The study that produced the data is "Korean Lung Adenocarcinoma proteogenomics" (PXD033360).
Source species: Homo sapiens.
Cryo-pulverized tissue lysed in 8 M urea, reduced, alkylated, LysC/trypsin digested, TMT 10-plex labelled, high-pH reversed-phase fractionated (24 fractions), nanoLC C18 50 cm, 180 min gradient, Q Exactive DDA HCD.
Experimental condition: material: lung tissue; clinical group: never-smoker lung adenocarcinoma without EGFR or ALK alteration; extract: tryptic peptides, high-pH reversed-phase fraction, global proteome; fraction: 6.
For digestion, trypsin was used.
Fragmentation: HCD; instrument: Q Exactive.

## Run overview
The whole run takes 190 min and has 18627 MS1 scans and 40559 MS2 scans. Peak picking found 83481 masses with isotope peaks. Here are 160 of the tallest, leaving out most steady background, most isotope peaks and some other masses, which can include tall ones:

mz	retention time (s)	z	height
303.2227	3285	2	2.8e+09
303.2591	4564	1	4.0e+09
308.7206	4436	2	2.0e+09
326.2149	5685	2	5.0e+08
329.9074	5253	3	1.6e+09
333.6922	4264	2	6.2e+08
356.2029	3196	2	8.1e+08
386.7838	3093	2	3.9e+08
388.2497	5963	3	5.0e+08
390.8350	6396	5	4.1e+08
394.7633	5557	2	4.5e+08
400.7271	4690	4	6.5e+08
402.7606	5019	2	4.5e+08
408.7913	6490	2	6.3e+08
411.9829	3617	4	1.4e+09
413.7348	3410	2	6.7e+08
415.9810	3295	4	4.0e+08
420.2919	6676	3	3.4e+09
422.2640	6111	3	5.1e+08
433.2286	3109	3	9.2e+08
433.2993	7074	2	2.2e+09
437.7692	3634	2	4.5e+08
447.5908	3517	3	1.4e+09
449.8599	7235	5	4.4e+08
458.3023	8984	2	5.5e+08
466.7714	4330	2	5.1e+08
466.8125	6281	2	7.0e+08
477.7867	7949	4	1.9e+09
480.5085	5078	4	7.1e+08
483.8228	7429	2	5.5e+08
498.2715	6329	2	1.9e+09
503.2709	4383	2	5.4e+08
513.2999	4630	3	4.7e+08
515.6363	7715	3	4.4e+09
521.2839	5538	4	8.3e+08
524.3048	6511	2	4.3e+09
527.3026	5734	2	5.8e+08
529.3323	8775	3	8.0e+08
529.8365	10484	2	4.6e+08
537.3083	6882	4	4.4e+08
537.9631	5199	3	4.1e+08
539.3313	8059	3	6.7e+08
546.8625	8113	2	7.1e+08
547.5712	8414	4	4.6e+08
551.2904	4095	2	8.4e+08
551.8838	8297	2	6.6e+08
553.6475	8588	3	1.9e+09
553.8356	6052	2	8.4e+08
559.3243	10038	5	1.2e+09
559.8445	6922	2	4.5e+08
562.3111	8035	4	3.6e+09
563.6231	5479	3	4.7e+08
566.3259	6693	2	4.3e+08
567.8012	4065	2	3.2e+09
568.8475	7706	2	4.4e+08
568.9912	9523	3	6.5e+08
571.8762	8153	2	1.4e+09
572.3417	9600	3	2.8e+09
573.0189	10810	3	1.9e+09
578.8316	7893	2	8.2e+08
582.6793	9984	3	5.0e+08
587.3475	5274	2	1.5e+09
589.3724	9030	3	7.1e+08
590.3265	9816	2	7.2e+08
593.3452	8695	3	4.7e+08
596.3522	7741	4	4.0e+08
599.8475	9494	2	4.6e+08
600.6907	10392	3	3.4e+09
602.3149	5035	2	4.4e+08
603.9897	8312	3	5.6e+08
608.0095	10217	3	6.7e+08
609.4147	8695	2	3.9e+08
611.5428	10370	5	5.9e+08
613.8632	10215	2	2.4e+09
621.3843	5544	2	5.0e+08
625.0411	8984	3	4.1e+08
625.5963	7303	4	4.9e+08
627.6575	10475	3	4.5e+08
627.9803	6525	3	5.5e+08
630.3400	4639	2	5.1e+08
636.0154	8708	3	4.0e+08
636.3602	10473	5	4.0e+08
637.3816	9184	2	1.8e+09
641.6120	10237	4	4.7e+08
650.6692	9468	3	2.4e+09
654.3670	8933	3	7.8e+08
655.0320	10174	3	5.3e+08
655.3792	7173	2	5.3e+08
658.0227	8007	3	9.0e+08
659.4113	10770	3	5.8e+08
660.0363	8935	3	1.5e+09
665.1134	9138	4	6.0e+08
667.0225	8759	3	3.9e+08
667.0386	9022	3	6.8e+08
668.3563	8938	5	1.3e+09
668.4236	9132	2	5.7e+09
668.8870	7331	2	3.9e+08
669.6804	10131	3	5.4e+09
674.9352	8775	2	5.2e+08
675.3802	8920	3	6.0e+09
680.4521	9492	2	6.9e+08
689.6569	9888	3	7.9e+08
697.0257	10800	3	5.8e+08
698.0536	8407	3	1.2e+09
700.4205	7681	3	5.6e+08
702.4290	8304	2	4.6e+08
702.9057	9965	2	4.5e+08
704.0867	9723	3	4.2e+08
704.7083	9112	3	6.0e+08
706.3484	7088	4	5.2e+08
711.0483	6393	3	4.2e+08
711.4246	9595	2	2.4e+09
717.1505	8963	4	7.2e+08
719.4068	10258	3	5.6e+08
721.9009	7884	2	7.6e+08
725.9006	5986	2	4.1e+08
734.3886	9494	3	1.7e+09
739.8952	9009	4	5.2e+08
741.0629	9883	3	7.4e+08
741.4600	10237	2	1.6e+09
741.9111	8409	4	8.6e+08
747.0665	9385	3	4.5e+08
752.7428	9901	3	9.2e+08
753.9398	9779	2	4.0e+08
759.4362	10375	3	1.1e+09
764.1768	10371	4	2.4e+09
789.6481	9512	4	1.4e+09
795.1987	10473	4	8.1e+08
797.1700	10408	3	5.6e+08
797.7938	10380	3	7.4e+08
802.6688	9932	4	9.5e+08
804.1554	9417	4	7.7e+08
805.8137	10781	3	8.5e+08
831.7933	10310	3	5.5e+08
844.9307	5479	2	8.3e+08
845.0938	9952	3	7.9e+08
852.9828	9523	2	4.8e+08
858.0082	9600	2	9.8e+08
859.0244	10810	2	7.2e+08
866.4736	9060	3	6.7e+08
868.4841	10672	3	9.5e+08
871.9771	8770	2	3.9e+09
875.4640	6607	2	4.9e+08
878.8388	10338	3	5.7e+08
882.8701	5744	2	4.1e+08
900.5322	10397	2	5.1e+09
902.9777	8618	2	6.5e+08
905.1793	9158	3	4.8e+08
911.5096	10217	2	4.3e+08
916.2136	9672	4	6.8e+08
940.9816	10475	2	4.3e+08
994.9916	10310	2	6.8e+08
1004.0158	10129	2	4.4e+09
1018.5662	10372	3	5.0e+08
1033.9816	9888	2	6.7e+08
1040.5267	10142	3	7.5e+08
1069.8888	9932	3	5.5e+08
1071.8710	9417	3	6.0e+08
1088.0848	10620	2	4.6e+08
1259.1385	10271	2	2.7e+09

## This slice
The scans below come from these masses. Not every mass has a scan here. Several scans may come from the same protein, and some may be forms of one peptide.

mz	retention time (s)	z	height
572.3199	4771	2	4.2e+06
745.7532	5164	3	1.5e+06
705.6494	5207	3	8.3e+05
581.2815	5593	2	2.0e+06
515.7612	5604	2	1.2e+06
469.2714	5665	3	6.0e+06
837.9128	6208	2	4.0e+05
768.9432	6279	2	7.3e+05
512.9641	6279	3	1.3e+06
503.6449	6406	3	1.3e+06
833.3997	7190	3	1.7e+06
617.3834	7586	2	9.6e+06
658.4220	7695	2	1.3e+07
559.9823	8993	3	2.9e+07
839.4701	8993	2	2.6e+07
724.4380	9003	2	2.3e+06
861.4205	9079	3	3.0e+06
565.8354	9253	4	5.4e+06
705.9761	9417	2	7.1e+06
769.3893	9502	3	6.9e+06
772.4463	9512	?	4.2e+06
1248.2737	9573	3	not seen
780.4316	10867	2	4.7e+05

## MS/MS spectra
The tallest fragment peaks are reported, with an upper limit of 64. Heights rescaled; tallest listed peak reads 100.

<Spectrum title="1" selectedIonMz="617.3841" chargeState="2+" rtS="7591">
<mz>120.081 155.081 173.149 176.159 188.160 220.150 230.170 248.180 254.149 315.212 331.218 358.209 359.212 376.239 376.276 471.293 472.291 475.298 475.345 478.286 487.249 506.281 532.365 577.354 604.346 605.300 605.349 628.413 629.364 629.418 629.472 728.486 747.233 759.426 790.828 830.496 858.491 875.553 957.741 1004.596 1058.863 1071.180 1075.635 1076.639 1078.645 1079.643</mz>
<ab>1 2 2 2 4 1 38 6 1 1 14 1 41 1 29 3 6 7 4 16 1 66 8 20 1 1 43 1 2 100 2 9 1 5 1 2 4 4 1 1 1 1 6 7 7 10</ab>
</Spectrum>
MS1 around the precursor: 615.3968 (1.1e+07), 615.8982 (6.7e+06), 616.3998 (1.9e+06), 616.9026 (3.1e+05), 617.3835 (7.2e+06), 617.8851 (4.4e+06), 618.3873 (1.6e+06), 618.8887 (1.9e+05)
Fragment annotation: 629.418 y4; 506.281 b2; 605.349 b3; 359.212 b1; 230.170 tag ion; 376.276 y1; 577.354 a3; 478.286 a2; 331.218 a1; 728.486 y5; 532.365 y3; 759.426 b5; 475.345 y2; 875.553 y6; 858.491 b6; 155.081 int(PG); 830.496 a6; 120.081 imm. F; 315.212 y4(2+); 254.149 int(VPG)
Interpretation: (tmt)-EFVPGVK(tmt) (confidence 0.99)

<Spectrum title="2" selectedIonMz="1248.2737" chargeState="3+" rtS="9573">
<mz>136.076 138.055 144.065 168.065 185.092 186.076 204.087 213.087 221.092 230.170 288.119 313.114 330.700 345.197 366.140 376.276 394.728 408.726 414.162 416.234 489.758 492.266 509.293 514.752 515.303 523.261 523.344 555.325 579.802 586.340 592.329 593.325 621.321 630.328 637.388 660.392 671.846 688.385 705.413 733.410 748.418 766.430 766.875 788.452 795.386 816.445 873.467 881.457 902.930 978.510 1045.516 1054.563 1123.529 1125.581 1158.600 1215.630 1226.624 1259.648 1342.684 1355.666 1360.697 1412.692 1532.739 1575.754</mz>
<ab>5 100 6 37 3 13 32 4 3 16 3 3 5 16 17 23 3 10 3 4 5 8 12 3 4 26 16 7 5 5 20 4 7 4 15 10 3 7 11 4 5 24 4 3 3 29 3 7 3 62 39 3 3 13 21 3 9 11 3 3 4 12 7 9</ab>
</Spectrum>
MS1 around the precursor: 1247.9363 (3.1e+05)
Fragment annotation: 978.510 y6; 1045.516 y17(2+); 816.445 b5-CH4SO; 766.430 y4; 376.276 y1; 1158.600 b9-CH4SO; 230.170 tag ion; 523.344 y2; 345.197 b1; 637.388 y3; 1125.581 y7; 1412.692 y10; 1259.648 b10-CH4SO; 1226.624 y8; 1575.754 y11; 492.266 b2; 688.385 b4-CH4SO; 881.457 y5; 1532.739 b13-CH4SO; 136.076 imm. Y; 489.758 y6(2+); 748.418 y4-H2O; 1360.697 b11-CH4SO; 288.119 int(GET); 873.467 b6-CH4SO; 1355.666 y9
Interpretation: (tmt)-DFM(ox)IQGGDITTGDGTGGVSIYGETFPDENFK(tmt) (confidence 0.90)

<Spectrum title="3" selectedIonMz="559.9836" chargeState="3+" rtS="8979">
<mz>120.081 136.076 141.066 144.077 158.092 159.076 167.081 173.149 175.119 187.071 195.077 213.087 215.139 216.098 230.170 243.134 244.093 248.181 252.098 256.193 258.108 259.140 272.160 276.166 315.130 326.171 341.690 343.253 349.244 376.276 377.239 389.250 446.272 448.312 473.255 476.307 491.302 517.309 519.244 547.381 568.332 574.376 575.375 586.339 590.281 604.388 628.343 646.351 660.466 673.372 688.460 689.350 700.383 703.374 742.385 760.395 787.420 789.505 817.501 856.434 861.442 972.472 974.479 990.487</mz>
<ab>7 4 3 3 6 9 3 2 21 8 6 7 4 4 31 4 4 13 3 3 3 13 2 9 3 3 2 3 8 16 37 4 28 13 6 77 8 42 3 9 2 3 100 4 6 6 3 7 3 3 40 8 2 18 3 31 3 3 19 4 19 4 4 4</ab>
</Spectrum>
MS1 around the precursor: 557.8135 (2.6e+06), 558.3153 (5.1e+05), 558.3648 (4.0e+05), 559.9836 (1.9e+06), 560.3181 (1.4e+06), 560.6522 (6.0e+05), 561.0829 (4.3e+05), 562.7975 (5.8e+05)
Fragment annotation: 575.375 b3; 476.307 b2; 517.309 y5; 688.460 b4; 377.239 b1; 760.395 y8; 230.170 tag ion; 446.272 y4; 175.119 y1; 817.501 b5; 861.442 y9; 703.374 y7; 448.312 a2; 259.140 y2-NH3; 547.381 a3; 159.076 int(TG); 276.166 y2; 187.071 int(GE); 349.244 a1; 646.351 y6; 120.081 imm. F; 158.092 y1-NH3; 244.093 int(GGE); 990.487 y10; 972.472 y10-H2O; 215.139 int(IT); 389.250 y3; 216.098 int(TGG); 243.134 int(LE); 258.108 int(GEA); 141.066 int(TG-H2O); 315.130 int(GGEA); 742.385 y8-H2O; 660.466 a4; 628.343 y6-H2O; 789.505 a5; 272.160 int(GIT)
Interpretation: (tmt)-FVVLETGGEAGITR (confidence 0.99)
Likely co-fragmented peptide: (tmt)-C(cam)EAVVADVLDK(tmt) (3+), giving 376.276 y1; 491.302 y2; 519.244 b2; 590.281 b3; 604.388 y3; 689.350 b4; 974.479 b7

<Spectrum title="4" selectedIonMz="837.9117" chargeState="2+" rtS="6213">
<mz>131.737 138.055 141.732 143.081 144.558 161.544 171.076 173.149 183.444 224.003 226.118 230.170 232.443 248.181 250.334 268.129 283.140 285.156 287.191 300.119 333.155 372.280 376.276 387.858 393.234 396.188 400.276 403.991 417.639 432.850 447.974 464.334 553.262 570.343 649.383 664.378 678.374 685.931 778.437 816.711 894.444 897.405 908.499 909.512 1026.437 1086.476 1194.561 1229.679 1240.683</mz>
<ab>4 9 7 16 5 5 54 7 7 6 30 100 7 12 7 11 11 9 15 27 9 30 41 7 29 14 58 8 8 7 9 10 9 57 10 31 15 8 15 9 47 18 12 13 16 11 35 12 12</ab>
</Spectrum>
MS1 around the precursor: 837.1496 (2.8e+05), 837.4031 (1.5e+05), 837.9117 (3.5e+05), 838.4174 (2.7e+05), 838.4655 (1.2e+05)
Fragment annotation: 230.170 tag ion; 376.276 y1; 393.234 b1; 897.405 b5; 1026.437 b6; 778.437 y4; 649.383 y3; 553.262 b2
Interpretation: (tmt)-YC(cam)NTEEC(cam)LK(tmt) (confidence 0.60)

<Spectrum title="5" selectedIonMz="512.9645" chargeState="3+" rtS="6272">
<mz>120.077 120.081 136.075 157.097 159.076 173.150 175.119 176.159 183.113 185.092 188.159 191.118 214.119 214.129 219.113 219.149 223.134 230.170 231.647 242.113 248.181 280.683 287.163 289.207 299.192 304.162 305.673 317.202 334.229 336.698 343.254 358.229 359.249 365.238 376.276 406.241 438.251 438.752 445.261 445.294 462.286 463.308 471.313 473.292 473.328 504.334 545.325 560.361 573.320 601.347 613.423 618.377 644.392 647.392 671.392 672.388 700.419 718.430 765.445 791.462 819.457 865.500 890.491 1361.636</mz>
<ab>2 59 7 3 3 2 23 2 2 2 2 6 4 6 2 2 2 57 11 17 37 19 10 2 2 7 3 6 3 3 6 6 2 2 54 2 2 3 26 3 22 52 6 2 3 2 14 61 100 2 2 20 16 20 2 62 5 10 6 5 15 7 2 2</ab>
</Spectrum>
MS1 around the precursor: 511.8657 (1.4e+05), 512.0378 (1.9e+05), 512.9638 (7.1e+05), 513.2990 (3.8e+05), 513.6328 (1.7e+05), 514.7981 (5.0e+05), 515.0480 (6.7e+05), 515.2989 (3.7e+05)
Fragment annotation: 573.320 b3; 672.388 b4; 560.361 y3; 120.081 imm. F; 230.170 tag ion; 376.276 y1; 463.308 y2; 445.261 b2; 647.392 y4; 280.683 y3(2+); 644.392 a4; 819.457 b5; 545.325 a3; 718.430 y5; 865.500 y6; 317.202 b1; 191.118 int(FA-CO); 791.462 a5; 700.419 y5-H2O; 157.097 int(SP-CO); 445.294 y2-H2O; 159.076 int(AS); 289.207 a1; 185.092 int(SP); 890.491 b6; 359.249 y1-NH3; 219.113 int(FA)
Interpretation: (tmt)-SQQVFASPSK(tmt) (confidence 0.99)

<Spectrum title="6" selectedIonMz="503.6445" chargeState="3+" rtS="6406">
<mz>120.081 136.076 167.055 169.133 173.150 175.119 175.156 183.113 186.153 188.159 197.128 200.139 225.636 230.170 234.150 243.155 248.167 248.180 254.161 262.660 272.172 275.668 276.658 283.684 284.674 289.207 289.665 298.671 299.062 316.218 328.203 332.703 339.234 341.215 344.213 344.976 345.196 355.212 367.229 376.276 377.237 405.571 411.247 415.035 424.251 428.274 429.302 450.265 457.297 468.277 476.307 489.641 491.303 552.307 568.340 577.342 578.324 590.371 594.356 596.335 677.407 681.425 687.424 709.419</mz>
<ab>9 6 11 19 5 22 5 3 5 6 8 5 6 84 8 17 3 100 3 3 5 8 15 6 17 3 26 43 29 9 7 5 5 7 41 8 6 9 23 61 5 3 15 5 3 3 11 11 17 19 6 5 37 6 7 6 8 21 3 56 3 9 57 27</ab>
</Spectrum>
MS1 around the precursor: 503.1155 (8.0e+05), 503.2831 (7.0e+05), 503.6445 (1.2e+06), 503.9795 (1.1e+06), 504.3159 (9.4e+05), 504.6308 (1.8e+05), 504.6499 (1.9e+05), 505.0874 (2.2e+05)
Fragment annotation: 230.170 tag ion; 376.276 y1; 687.424 y4; 596.335 b3; 298.671 b3(2+); 344.213 y4(2+); 491.303 y2; 709.419 b4; 289.665 b3-H2O(2+); 367.229 b1; 590.371 y3; 468.277 b2; 169.133 int(PV-CO); 457.297 y6(2+); 450.265 b2-H2O; 681.425 a4; 355.212 b4(2+); 578.324 b3-H2O; 197.128 int(PV); 568.340 a3; 225.636 b2-H2O(2+); 339.234 a1
Interpretation: (tmt)-HTQLLPVDK(tmt) (confidence 0.99)

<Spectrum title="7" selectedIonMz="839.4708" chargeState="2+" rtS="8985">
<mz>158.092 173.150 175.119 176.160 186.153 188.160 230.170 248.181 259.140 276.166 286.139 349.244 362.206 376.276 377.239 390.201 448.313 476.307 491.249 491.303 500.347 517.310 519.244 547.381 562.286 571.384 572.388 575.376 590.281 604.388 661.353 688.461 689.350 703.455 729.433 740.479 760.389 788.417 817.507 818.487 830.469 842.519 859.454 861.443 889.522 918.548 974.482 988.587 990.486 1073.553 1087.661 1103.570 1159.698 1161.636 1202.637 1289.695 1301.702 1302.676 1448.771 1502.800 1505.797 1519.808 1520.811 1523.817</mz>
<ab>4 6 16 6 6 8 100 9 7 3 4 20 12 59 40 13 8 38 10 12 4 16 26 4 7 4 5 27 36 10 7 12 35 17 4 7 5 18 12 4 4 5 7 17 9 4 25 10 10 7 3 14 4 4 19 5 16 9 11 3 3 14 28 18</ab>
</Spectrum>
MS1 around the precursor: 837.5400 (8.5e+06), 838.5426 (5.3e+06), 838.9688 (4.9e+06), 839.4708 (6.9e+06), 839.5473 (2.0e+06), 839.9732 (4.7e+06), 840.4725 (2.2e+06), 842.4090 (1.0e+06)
The same neutral mass as scan 3, at another charge and at about the same time. The peaks in common include scan 3's b4, b5, y1, y2, y5, y8, y9 and y10.
Fragment annotation: 230.170 tag ion; 377.239 b1; 476.307 b2; 575.376 b3; 349.244 a1; 1202.637 y12; 861.443 y9; 517.310 y5; 175.119 y1; 1301.702 y13; 1103.570 y11; 688.461 b4; 817.507 b5; 990.486 y10; 448.313 a2; 259.140 y2-NH3; 760.389 y8; 1289.695 b11; 1161.636 b9; 830.469 precursor-H2O(2+); 918.548 b6; 158.092 y1-NH3; 547.381 a3; 276.166 y2
Interpretation: (tmt)-FVVLETGGEAGITR (confidence 0.99)

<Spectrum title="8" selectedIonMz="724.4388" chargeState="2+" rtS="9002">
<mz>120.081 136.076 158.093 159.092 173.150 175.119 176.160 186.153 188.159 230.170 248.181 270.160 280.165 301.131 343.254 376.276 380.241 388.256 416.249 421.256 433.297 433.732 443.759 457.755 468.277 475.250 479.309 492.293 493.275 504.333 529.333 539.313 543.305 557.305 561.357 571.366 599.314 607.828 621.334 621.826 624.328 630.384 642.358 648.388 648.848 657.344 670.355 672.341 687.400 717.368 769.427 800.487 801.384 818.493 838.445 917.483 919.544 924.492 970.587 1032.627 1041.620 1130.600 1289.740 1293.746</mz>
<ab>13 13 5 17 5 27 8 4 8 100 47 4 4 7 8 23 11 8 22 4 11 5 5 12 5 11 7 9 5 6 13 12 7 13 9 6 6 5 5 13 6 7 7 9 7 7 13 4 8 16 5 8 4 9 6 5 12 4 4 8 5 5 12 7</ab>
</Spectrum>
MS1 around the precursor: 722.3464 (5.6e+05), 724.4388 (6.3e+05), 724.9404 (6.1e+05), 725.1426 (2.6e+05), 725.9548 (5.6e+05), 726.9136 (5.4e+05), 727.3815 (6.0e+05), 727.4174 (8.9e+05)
Fragment annotation: 230.170 tag ion; 376.276 y1; 416.249 b1; 159.092 imm. W; 529.333 b2; 919.544 y8; 433.297 y2; 648.388 y5; 818.493 y7; 561.357 y4; 388.256 a1; 1032.627 y9; 800.487 b5; 687.400 b4; 630.384 b3; 504.333 y3
Interpretation: (tmt)-WLTGLSGAGK(tmt) (confidence 0.99)

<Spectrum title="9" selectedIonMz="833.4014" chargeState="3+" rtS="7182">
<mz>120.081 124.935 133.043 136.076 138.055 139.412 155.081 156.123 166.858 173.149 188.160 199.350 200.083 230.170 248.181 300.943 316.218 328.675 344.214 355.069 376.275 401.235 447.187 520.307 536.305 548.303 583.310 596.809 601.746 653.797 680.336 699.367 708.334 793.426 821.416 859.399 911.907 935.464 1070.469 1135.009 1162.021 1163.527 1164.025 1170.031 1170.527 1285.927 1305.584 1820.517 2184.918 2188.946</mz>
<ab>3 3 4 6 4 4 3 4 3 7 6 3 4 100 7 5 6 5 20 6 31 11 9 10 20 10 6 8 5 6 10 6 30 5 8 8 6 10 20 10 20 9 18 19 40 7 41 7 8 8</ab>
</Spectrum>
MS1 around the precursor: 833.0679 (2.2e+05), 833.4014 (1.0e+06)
Fragment annotation: 230.170 tag ion; 1305.584 y8; 376.275 y1; 708.334 b4; 536.305 y2; 344.214 b1; 401.235 b2; 548.303 b3; 935.464 b6; 520.307 a3; 680.336 a4; 447.187 int(PGYE); 596.809 b8(2+); 859.399 y4; 821.416 b5; 136.076 imm. Y; 699.367 y3; 316.218 a1; 793.426 a5; 133.043 imm. C(cam); 120.081 imm. F
Interpretation: (tmt)-NGFC(cam)LNTRPGYEC(cam)YC(cam)K(tmt) with an M+1 precursor (confidence 0.99)

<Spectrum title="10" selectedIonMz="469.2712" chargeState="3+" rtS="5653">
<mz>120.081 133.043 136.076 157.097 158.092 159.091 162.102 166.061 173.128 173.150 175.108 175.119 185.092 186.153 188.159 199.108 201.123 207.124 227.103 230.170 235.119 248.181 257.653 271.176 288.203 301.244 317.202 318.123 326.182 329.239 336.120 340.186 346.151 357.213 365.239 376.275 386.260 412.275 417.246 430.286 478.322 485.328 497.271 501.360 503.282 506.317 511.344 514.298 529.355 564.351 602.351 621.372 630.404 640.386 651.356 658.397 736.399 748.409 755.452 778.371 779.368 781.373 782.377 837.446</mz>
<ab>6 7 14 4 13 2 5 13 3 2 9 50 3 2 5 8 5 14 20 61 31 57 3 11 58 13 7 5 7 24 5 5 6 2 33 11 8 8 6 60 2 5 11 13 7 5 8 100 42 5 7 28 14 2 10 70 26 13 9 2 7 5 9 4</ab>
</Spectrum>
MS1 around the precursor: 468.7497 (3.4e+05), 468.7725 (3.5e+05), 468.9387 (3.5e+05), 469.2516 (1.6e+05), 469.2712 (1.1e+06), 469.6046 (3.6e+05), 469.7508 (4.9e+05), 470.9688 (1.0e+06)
Fragment annotation: 514.298 y4; 658.397 b4; 230.170 tag ion; 430.286 b2; 288.203 y2; 175.119 y1; 529.355 b3; 235.119 int(PH); 329.239 b1; 227.103 int(EP); 630.404 a4; 207.124 int(PH-CO); 301.244 a1; 501.360 a3; 158.092 y1-NH3; 748.409 y6; 497.271 y4-NH3; 271.176 y2-NH3; 651.356 y5; 755.452 b5; 412.275 b2-H2O; 199.108 int(EP-CO); 511.344 b3-H2O; 326.182 y5(2+); 417.246 y3; 201.123 int(TV); 340.186 int(PEL); 257.653 y4(2+); 173.128 int(TV-CO); 640.386 b4-H2O
Interpretation: (tmt)-VTVEPHPELR (confidence 0.99)

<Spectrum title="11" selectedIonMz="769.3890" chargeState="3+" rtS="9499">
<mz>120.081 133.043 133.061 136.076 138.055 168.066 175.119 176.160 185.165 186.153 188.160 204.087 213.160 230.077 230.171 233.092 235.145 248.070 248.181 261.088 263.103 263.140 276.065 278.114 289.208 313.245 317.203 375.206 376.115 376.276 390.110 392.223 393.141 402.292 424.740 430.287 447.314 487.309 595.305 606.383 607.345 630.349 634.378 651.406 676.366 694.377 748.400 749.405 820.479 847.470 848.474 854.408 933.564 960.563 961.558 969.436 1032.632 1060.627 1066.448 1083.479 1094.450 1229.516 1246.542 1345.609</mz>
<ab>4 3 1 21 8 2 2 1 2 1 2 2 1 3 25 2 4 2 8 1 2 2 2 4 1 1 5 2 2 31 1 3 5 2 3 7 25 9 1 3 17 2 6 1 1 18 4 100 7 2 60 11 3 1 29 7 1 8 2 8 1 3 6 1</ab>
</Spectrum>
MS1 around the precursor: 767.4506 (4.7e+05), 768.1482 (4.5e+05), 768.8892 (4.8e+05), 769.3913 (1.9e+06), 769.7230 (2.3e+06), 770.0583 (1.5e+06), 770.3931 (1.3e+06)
Fragment annotation: 749.405 b5; 848.474 b6; 376.276 y1; 961.558 b7; 230.171 tag ion; 447.314 y2; 136.076 imm. Y; 694.377 y4; 607.345 y3; 854.408 y5; 487.309 b3; 1060.627 b8; 1083.479 y7; 969.436 y6; 430.287 b2; 820.479 a6; 1246.542 y8; 634.378 b4; 317.203 b1; 393.141 int(YND); 235.145 int(VY-CO); 120.081 imm. F; 278.114 int(YN); 230.077 int(ND); 133.043 imm. C(cam); 933.564 a7; 606.383 a4; 1229.516 y8-NH3; 248.070 int(C(cam)S); 1066.448 y7-NH3; 276.065 int(DC(cam)); 263.140 int(VY); 185.165 int(VI-CO); 263.103 int(FD); 402.292 a2; 289.208 a1; 676.366 y4-H2O; 1032.632 a8; 390.110 int(NDC(cam)); 1345.609 y9; 213.160 int(VI)
Interpretation: (tmt)-SLGFDVIVYNDC(cam)SC(cam)AK(tmt) (confidence 0.99)

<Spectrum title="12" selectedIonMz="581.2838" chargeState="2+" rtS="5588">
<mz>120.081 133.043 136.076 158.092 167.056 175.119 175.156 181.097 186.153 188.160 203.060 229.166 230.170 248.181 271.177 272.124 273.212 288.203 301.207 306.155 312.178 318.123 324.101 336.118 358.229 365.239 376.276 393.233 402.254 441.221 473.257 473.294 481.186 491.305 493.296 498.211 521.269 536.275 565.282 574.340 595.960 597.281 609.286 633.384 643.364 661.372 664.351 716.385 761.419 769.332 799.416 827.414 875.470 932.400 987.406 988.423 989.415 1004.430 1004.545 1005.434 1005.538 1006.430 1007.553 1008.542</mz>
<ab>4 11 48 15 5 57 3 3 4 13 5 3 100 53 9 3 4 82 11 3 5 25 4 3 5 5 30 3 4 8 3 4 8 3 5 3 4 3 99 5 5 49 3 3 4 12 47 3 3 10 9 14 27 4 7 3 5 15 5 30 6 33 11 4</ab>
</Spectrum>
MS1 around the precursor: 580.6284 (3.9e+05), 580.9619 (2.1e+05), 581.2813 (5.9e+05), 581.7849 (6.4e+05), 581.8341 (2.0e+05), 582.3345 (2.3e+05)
Fragment annotation: 230.170 tag ion; 565.282 b3; 175.119 y1; 597.281 y4; 136.076 imm. Y; 664.351 b4; 318.123 y2-NH3; 158.092 y1-NH3; 827.414 b5; 133.043 imm. C(cam); 769.332 y6; 799.416 a5; 481.186 y3-NH3; 365.239 a1; 393.233 b1; 498.211 y3; 272.124 int(GDV)
Interpretation: (tmt)-YGDVYC(cam)R (confidence 0.95)

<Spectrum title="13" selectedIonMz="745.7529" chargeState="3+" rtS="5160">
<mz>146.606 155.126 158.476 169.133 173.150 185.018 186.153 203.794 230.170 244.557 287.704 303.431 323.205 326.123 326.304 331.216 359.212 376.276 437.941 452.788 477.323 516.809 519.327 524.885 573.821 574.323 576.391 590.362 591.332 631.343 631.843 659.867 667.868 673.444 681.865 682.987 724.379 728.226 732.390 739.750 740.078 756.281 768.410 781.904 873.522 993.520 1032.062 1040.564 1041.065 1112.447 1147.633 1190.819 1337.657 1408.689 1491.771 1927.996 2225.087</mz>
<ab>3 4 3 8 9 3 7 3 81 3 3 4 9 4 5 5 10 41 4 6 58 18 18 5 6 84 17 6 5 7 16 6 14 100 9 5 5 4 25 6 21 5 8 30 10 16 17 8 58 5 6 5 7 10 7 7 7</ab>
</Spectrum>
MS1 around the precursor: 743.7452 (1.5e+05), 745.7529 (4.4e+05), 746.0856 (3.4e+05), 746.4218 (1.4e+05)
Fragment annotation: 673.444 y4; 574.323 b6(2+); 230.170 tag ion; 477.323 y2; 376.276 y1; 781.904 b10(2+); 740.078 precursor-NH3(3+); 516.809 b5(2+); 576.391 y3; 873.522 y6; 359.212 b1; 681.865 b8(2+); 631.343 b7(2+); 1491.771 b9; 739.750 precursor-H2O(3+); 1147.633 b6; 331.216 a1
Interpretation: (tmt)-ETNK(tmt)TDNTEAPVTK(tmt) (confidence 0.99)

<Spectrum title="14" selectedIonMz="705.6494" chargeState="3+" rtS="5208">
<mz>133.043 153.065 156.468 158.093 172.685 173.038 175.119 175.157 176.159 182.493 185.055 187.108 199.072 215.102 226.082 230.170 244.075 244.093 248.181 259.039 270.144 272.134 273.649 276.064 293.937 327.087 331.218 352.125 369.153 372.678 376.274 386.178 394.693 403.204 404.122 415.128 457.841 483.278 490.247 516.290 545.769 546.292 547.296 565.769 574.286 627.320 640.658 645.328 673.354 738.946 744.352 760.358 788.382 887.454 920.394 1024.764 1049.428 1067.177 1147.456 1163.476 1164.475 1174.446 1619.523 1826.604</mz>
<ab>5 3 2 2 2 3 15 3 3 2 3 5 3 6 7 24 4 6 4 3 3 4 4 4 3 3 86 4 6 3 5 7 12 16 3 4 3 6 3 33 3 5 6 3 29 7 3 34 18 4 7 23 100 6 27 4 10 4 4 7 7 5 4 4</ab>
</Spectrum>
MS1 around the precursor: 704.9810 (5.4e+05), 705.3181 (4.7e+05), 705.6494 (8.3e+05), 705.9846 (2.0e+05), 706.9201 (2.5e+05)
Fragment annotation: 788.382 b5-CH4SO; 645.328 y5; 516.290 y4; 574.286 b3-CH4SO; 920.394 y7; 230.170 tag ion; 760.358 y6; 673.354 b4-CH4SO; 403.204 y3; 175.119 y1; 1049.428 y8; 386.178 y3-NH3; 1164.475 y9 13C; 1163.476 y9; 627.320 y5-H2O; 887.454 b6-CH4SO; 133.043 imm. C(cam); 272.134 y2-NH3; 404.122 int(NEC(cam)); 158.093 y1-NH3
Interpretation: (tmt)-M(ox)TC(cam)VDVNEC(cam)DELNNR with an M+1 precursor (confidence 0.90)

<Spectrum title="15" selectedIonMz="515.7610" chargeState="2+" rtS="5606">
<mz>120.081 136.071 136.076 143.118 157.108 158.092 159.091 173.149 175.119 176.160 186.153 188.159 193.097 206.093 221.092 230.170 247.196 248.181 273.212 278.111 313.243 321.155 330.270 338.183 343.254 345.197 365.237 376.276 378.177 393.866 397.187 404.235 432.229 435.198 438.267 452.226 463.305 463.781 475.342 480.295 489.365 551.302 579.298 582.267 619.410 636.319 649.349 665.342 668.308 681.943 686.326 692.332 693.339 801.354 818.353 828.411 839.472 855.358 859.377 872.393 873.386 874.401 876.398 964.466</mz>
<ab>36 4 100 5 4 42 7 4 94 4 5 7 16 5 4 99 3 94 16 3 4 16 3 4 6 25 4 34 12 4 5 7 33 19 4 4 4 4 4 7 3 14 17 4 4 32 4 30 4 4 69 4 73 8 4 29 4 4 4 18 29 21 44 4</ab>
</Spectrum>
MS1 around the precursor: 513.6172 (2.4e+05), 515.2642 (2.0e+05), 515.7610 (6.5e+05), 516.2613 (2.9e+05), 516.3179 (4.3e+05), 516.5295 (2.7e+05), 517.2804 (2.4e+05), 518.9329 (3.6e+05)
Fragment annotation: 136.076 imm. Y; 230.170 tag ion; 175.119 y1; 693.339 b5; 686.326 y6; 158.092 y1-NH3; 120.081 imm. F; 432.229 b2; 636.319 b4; 665.342 a5; 345.197 b1; 435.198 y4-NH3; 579.298 b3; 321.155 y2-NH3; 193.097 int(GY-CO); 551.302 a3; 378.177 y3-NH3; 404.235 a2; 452.226 y4; 338.183 y2; 221.092 int(GY); 582.267 y5-NH3; 157.108 y1-H2O
Interpretation: (tmt)-DSFGGYR (confidence 0.99)

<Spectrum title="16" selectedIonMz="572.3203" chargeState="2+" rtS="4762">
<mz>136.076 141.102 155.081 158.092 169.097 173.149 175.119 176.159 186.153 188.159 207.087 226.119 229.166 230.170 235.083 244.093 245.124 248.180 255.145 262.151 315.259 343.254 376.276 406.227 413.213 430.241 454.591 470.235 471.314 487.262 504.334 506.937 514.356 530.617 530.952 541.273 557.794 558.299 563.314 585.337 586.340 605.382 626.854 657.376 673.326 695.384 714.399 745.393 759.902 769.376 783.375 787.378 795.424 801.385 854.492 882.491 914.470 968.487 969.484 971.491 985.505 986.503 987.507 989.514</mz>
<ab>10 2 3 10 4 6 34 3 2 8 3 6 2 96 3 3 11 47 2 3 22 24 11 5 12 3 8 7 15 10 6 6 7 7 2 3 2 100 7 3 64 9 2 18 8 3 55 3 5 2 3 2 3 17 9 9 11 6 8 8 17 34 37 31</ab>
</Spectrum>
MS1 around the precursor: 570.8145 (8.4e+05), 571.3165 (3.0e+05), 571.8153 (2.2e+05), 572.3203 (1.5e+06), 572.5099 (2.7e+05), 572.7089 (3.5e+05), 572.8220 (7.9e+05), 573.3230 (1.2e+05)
Fragment annotation: 558.299 y6; 230.170 tag ion; 586.340 b3; 714.399 b5; 175.119 y1; 343.254 b1; 315.259 a1; 657.376 b4; 801.385 y8; 471.314 b2; 413.213 y4-NH3; 245.124 y2-NH3; 487.262 y5; 158.092 y1-NH3; 854.492 a7; 882.491 b7; 673.326 y7; 563.314 precursor-H2O(2+); 470.235 y5-NH3; 226.119 int(AGP); 169.097 int(PA); 262.151 y2; 155.081 int(GP); 783.375 y8-H2O; 430.241 y4; 541.273 y6-NH3; 244.093 int(QD); 141.102 int(PA-CO)
Interpretation: (tmt)-IQDAGPASR (confidence 0.99)

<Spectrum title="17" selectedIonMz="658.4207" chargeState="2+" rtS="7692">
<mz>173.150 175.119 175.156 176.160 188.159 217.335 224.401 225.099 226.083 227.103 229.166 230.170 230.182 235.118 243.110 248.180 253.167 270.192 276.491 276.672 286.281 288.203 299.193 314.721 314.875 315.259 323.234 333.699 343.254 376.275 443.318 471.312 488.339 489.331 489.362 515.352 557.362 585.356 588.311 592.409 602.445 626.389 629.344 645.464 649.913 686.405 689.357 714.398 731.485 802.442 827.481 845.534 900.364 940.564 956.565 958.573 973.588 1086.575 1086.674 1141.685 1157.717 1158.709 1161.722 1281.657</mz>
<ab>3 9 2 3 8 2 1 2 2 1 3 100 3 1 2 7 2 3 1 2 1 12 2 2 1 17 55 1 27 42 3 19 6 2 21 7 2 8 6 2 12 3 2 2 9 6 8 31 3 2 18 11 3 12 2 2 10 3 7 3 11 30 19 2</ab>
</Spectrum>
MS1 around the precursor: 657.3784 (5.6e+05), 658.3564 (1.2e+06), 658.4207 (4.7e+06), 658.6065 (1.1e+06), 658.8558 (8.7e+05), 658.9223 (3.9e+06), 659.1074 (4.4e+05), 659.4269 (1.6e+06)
Fragment annotation: 230.170 tag ion; 376.275 y1; 714.398 b4; 343.254 b1; 489.362 y2; 471.312 b2; 827.481 b5; 315.259 a1; 940.564 b6; 602.445 y3; 845.534 y5; 973.588 y6; 649.913 precursor-NH3(2+); 585.356 b3; 686.405 a4; 731.485 y4; 443.318 a2; 956.565 y6-NH3; 557.362 a3; 243.110 int(QN)
Interpretation: (tmt)-LQNEILK(tmt) (confidence 0.99)

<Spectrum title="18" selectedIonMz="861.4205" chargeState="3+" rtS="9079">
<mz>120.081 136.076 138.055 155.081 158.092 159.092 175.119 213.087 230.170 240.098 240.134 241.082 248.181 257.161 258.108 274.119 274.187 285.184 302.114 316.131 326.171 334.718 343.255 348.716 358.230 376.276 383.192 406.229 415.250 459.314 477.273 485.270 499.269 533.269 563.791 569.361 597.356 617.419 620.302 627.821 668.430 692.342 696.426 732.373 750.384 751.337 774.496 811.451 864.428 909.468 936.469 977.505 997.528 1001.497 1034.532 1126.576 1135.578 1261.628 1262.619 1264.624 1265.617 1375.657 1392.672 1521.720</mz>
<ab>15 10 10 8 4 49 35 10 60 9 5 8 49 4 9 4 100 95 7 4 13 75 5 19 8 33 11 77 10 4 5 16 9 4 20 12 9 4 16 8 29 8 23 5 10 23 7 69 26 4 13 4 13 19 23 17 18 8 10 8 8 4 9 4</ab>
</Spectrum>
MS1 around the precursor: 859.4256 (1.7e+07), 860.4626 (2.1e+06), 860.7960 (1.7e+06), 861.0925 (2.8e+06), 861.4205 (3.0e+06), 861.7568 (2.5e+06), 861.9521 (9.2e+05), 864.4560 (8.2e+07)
Fragment annotation: 274.187 y2; 811.451 b7-CH4SO; 230.170 tag ion; 159.092 imm. W; 175.119 y1; 864.428 y8; 696.426 b6-CH4SO; 1034.532 y10; 751.337 y7; 1135.578 y11; 1126.576 b9-CH4SO; 620.302 y6; 997.528 b8-CH4SO; 415.250 b3; 1392.672 y13; 597.356 b5-CH4SO; 1265.617 y12 13C; 1264.624 y12; 358.230 b2; 257.161 y2-NH3; 1375.657 y13-NH3; 158.092 y1-NH3; 533.269 y5; 977.505 y9; 1521.720 y14
Interpretation: (tmt)-GAGM(ox)VVDWEQETGLLMSSGDVR (confidence 0.99)

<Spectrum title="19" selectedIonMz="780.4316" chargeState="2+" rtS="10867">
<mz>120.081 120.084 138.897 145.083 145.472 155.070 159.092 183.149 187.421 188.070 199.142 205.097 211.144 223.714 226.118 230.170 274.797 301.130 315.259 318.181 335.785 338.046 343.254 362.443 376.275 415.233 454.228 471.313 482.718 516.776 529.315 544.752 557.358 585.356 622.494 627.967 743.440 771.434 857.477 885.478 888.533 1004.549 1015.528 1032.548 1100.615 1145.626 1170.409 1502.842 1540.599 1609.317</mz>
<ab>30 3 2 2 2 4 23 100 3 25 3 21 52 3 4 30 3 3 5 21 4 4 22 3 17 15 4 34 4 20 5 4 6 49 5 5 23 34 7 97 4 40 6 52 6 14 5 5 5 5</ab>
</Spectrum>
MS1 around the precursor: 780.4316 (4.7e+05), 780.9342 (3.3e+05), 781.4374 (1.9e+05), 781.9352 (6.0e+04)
Fragment annotation: 183.149 int(LP-CO); 885.478 b5; 1032.548 b6; 211.144 int(LP); 585.356 b3; 1004.549 a6; 471.313 b2; 771.434 b4; 120.081 imm. F; 230.170 tag ion; 743.440 a4; 159.092 imm. W; 343.254 b1; 205.097 y1; 318.181 y2; 415.233 y3; 1145.626 b7; 857.477 a5; 1015.528 b6-NH3; 557.358 a3; 315.259 a1; 301.130 int(NW)
Interpretation: (tmt)-LQNWNFLPLW (confidence 0.99)

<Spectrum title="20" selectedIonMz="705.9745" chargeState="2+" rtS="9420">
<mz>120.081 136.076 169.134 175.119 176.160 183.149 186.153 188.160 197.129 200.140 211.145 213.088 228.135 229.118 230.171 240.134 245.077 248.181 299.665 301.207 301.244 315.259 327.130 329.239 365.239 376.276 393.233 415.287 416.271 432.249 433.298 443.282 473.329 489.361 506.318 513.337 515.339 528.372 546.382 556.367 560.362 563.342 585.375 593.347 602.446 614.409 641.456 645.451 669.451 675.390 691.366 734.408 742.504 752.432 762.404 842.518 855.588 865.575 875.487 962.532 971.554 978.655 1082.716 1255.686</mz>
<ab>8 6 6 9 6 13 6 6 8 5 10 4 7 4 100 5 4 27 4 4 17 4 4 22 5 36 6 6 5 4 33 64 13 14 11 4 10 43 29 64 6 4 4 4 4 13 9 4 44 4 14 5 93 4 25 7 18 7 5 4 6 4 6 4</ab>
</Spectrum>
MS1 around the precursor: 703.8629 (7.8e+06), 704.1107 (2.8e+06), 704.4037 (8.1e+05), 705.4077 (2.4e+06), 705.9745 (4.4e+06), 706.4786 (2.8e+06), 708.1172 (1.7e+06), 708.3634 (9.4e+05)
Fragment annotation: 230.171 tag ion; 742.504 y5; 556.367 b3; 443.282 b2; 669.451 b4; 528.372 a3; 376.276 y1; 433.298 y2; 546.382 y3; 329.239 b1; 855.588 y6; 301.244 a1; 183.149 int(IP-CO); 211.145 int(IP); 641.456 a4; 197.129 int(PV); 228.135 int(NI); 865.575 b6; 415.287 a2; 1082.716 y8; 169.134 int(PV-CO); 200.140 int(NI-CO); 416.271 y2-NH3; 978.655 b7; 645.451 y4
Interpretation: (tmt)-VNIIPVIGK(tmt) (confidence 0.99)

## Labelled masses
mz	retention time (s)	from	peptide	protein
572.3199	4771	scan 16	(tmt)-IQDAGPASR	ZC3HAV1
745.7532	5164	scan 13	(tmt)-ETNK(tmt)TDNTEAPVTK(tmt)	SLC34A2
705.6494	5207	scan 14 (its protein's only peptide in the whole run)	(tmt)-M(ox)TC(cam)VDVNEC(cam)DELNNR with an M+1 precursor	LTBP1 (rests on one peptide)
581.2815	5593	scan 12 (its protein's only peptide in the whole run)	(tmt)-YGDVYC(cam)R	SRPX (rests on one peptide)
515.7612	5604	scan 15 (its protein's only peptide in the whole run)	(tmt)-DSFGGYR	USP25 (rests on one peptide)
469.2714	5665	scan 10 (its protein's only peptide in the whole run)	(tmt)-VTVEPHPELR	IBA57 (rests on one peptide)
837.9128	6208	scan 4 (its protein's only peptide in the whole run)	(tmt)-YC(cam)NTEEC(cam)LK(tmt) (uncertain)	ARID4B, if the peptide is right (rests on one peptide)
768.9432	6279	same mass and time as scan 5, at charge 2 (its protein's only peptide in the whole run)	(tmt)-SQQVFASPSK(tmt)	KIAA0930 (rests on one peptide)
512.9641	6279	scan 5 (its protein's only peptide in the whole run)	(tmt)-SQQVFASPSK(tmt)	KIAA0930 (rests on one peptide)
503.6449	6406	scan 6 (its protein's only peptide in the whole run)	(tmt)-HTQLLPVDK(tmt)	IFT172 (rests on one peptide)
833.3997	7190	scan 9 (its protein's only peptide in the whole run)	(tmt)-NGFC(cam)LNTRPGYEC(cam)YC(cam)K(tmt) with an M+1 precursor	LTBP1 (rests on one peptide)
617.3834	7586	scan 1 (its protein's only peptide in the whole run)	(tmt)-EFVPGVK(tmt)	PAIP2 (or a close relative) (rests on one peptide)
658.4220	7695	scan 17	(tmt)-LQNEILK(tmt)	CKAP4
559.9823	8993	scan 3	(tmt)-FVVLETGGEAGITR	ZC3HAV1
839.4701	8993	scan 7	(tmt)-FVVLETGGEAGITR	ZC3HAV1
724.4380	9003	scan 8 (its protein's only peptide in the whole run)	(tmt)-WLTGLSGAGK(tmt)	PAPSS2 (or a close relative) (rests on one peptide)
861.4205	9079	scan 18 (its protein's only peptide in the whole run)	(tmt)-GAGM(ox)VVDWEQETGLLMSSGDVR	RPTOR (rests on one peptide)
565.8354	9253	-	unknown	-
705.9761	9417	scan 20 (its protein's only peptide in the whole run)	(tmt)-VNIIPVIGK(tmt)	SEPTIN1 (rests on one peptide)
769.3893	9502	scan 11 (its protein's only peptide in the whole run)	(tmt)-SLGFDVIVYNDC(cam)SC(cam)AK(tmt)	CASP7 (rests on one peptide)
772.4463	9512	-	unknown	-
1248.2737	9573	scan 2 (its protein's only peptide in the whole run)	(tmt)-DFM(ox)IQGGDITTGDGTGGVSIYGETFPDENFK(tmt)	PPIC (rests on one peptide)
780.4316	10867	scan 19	(tmt)-LQNWNFLPLW	SLC34A2

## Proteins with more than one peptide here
- Scans 3, 7 and 16: 2 peptides of Zinc finger CCCH-type antiviral protein 1 (ZC3HAV1, Q7Z2W4). These scans cover residues 49-62 and 462-470 of its 902 residues.
- Scans 9 and 14: 2 peptides of Latent-transforming growth factor beta-binding protein 1 (LTBP1, Q14766). These scans cover residues 1438-1453 and 1658-1672 of its 1721 residues.
- Scans 13 and 19: 2 peptides of Sodium-dependent phosphate transport protein 2B (SLC34A2, O95436). These scans cover residues 34-47 and 587-596 of its 690 residues.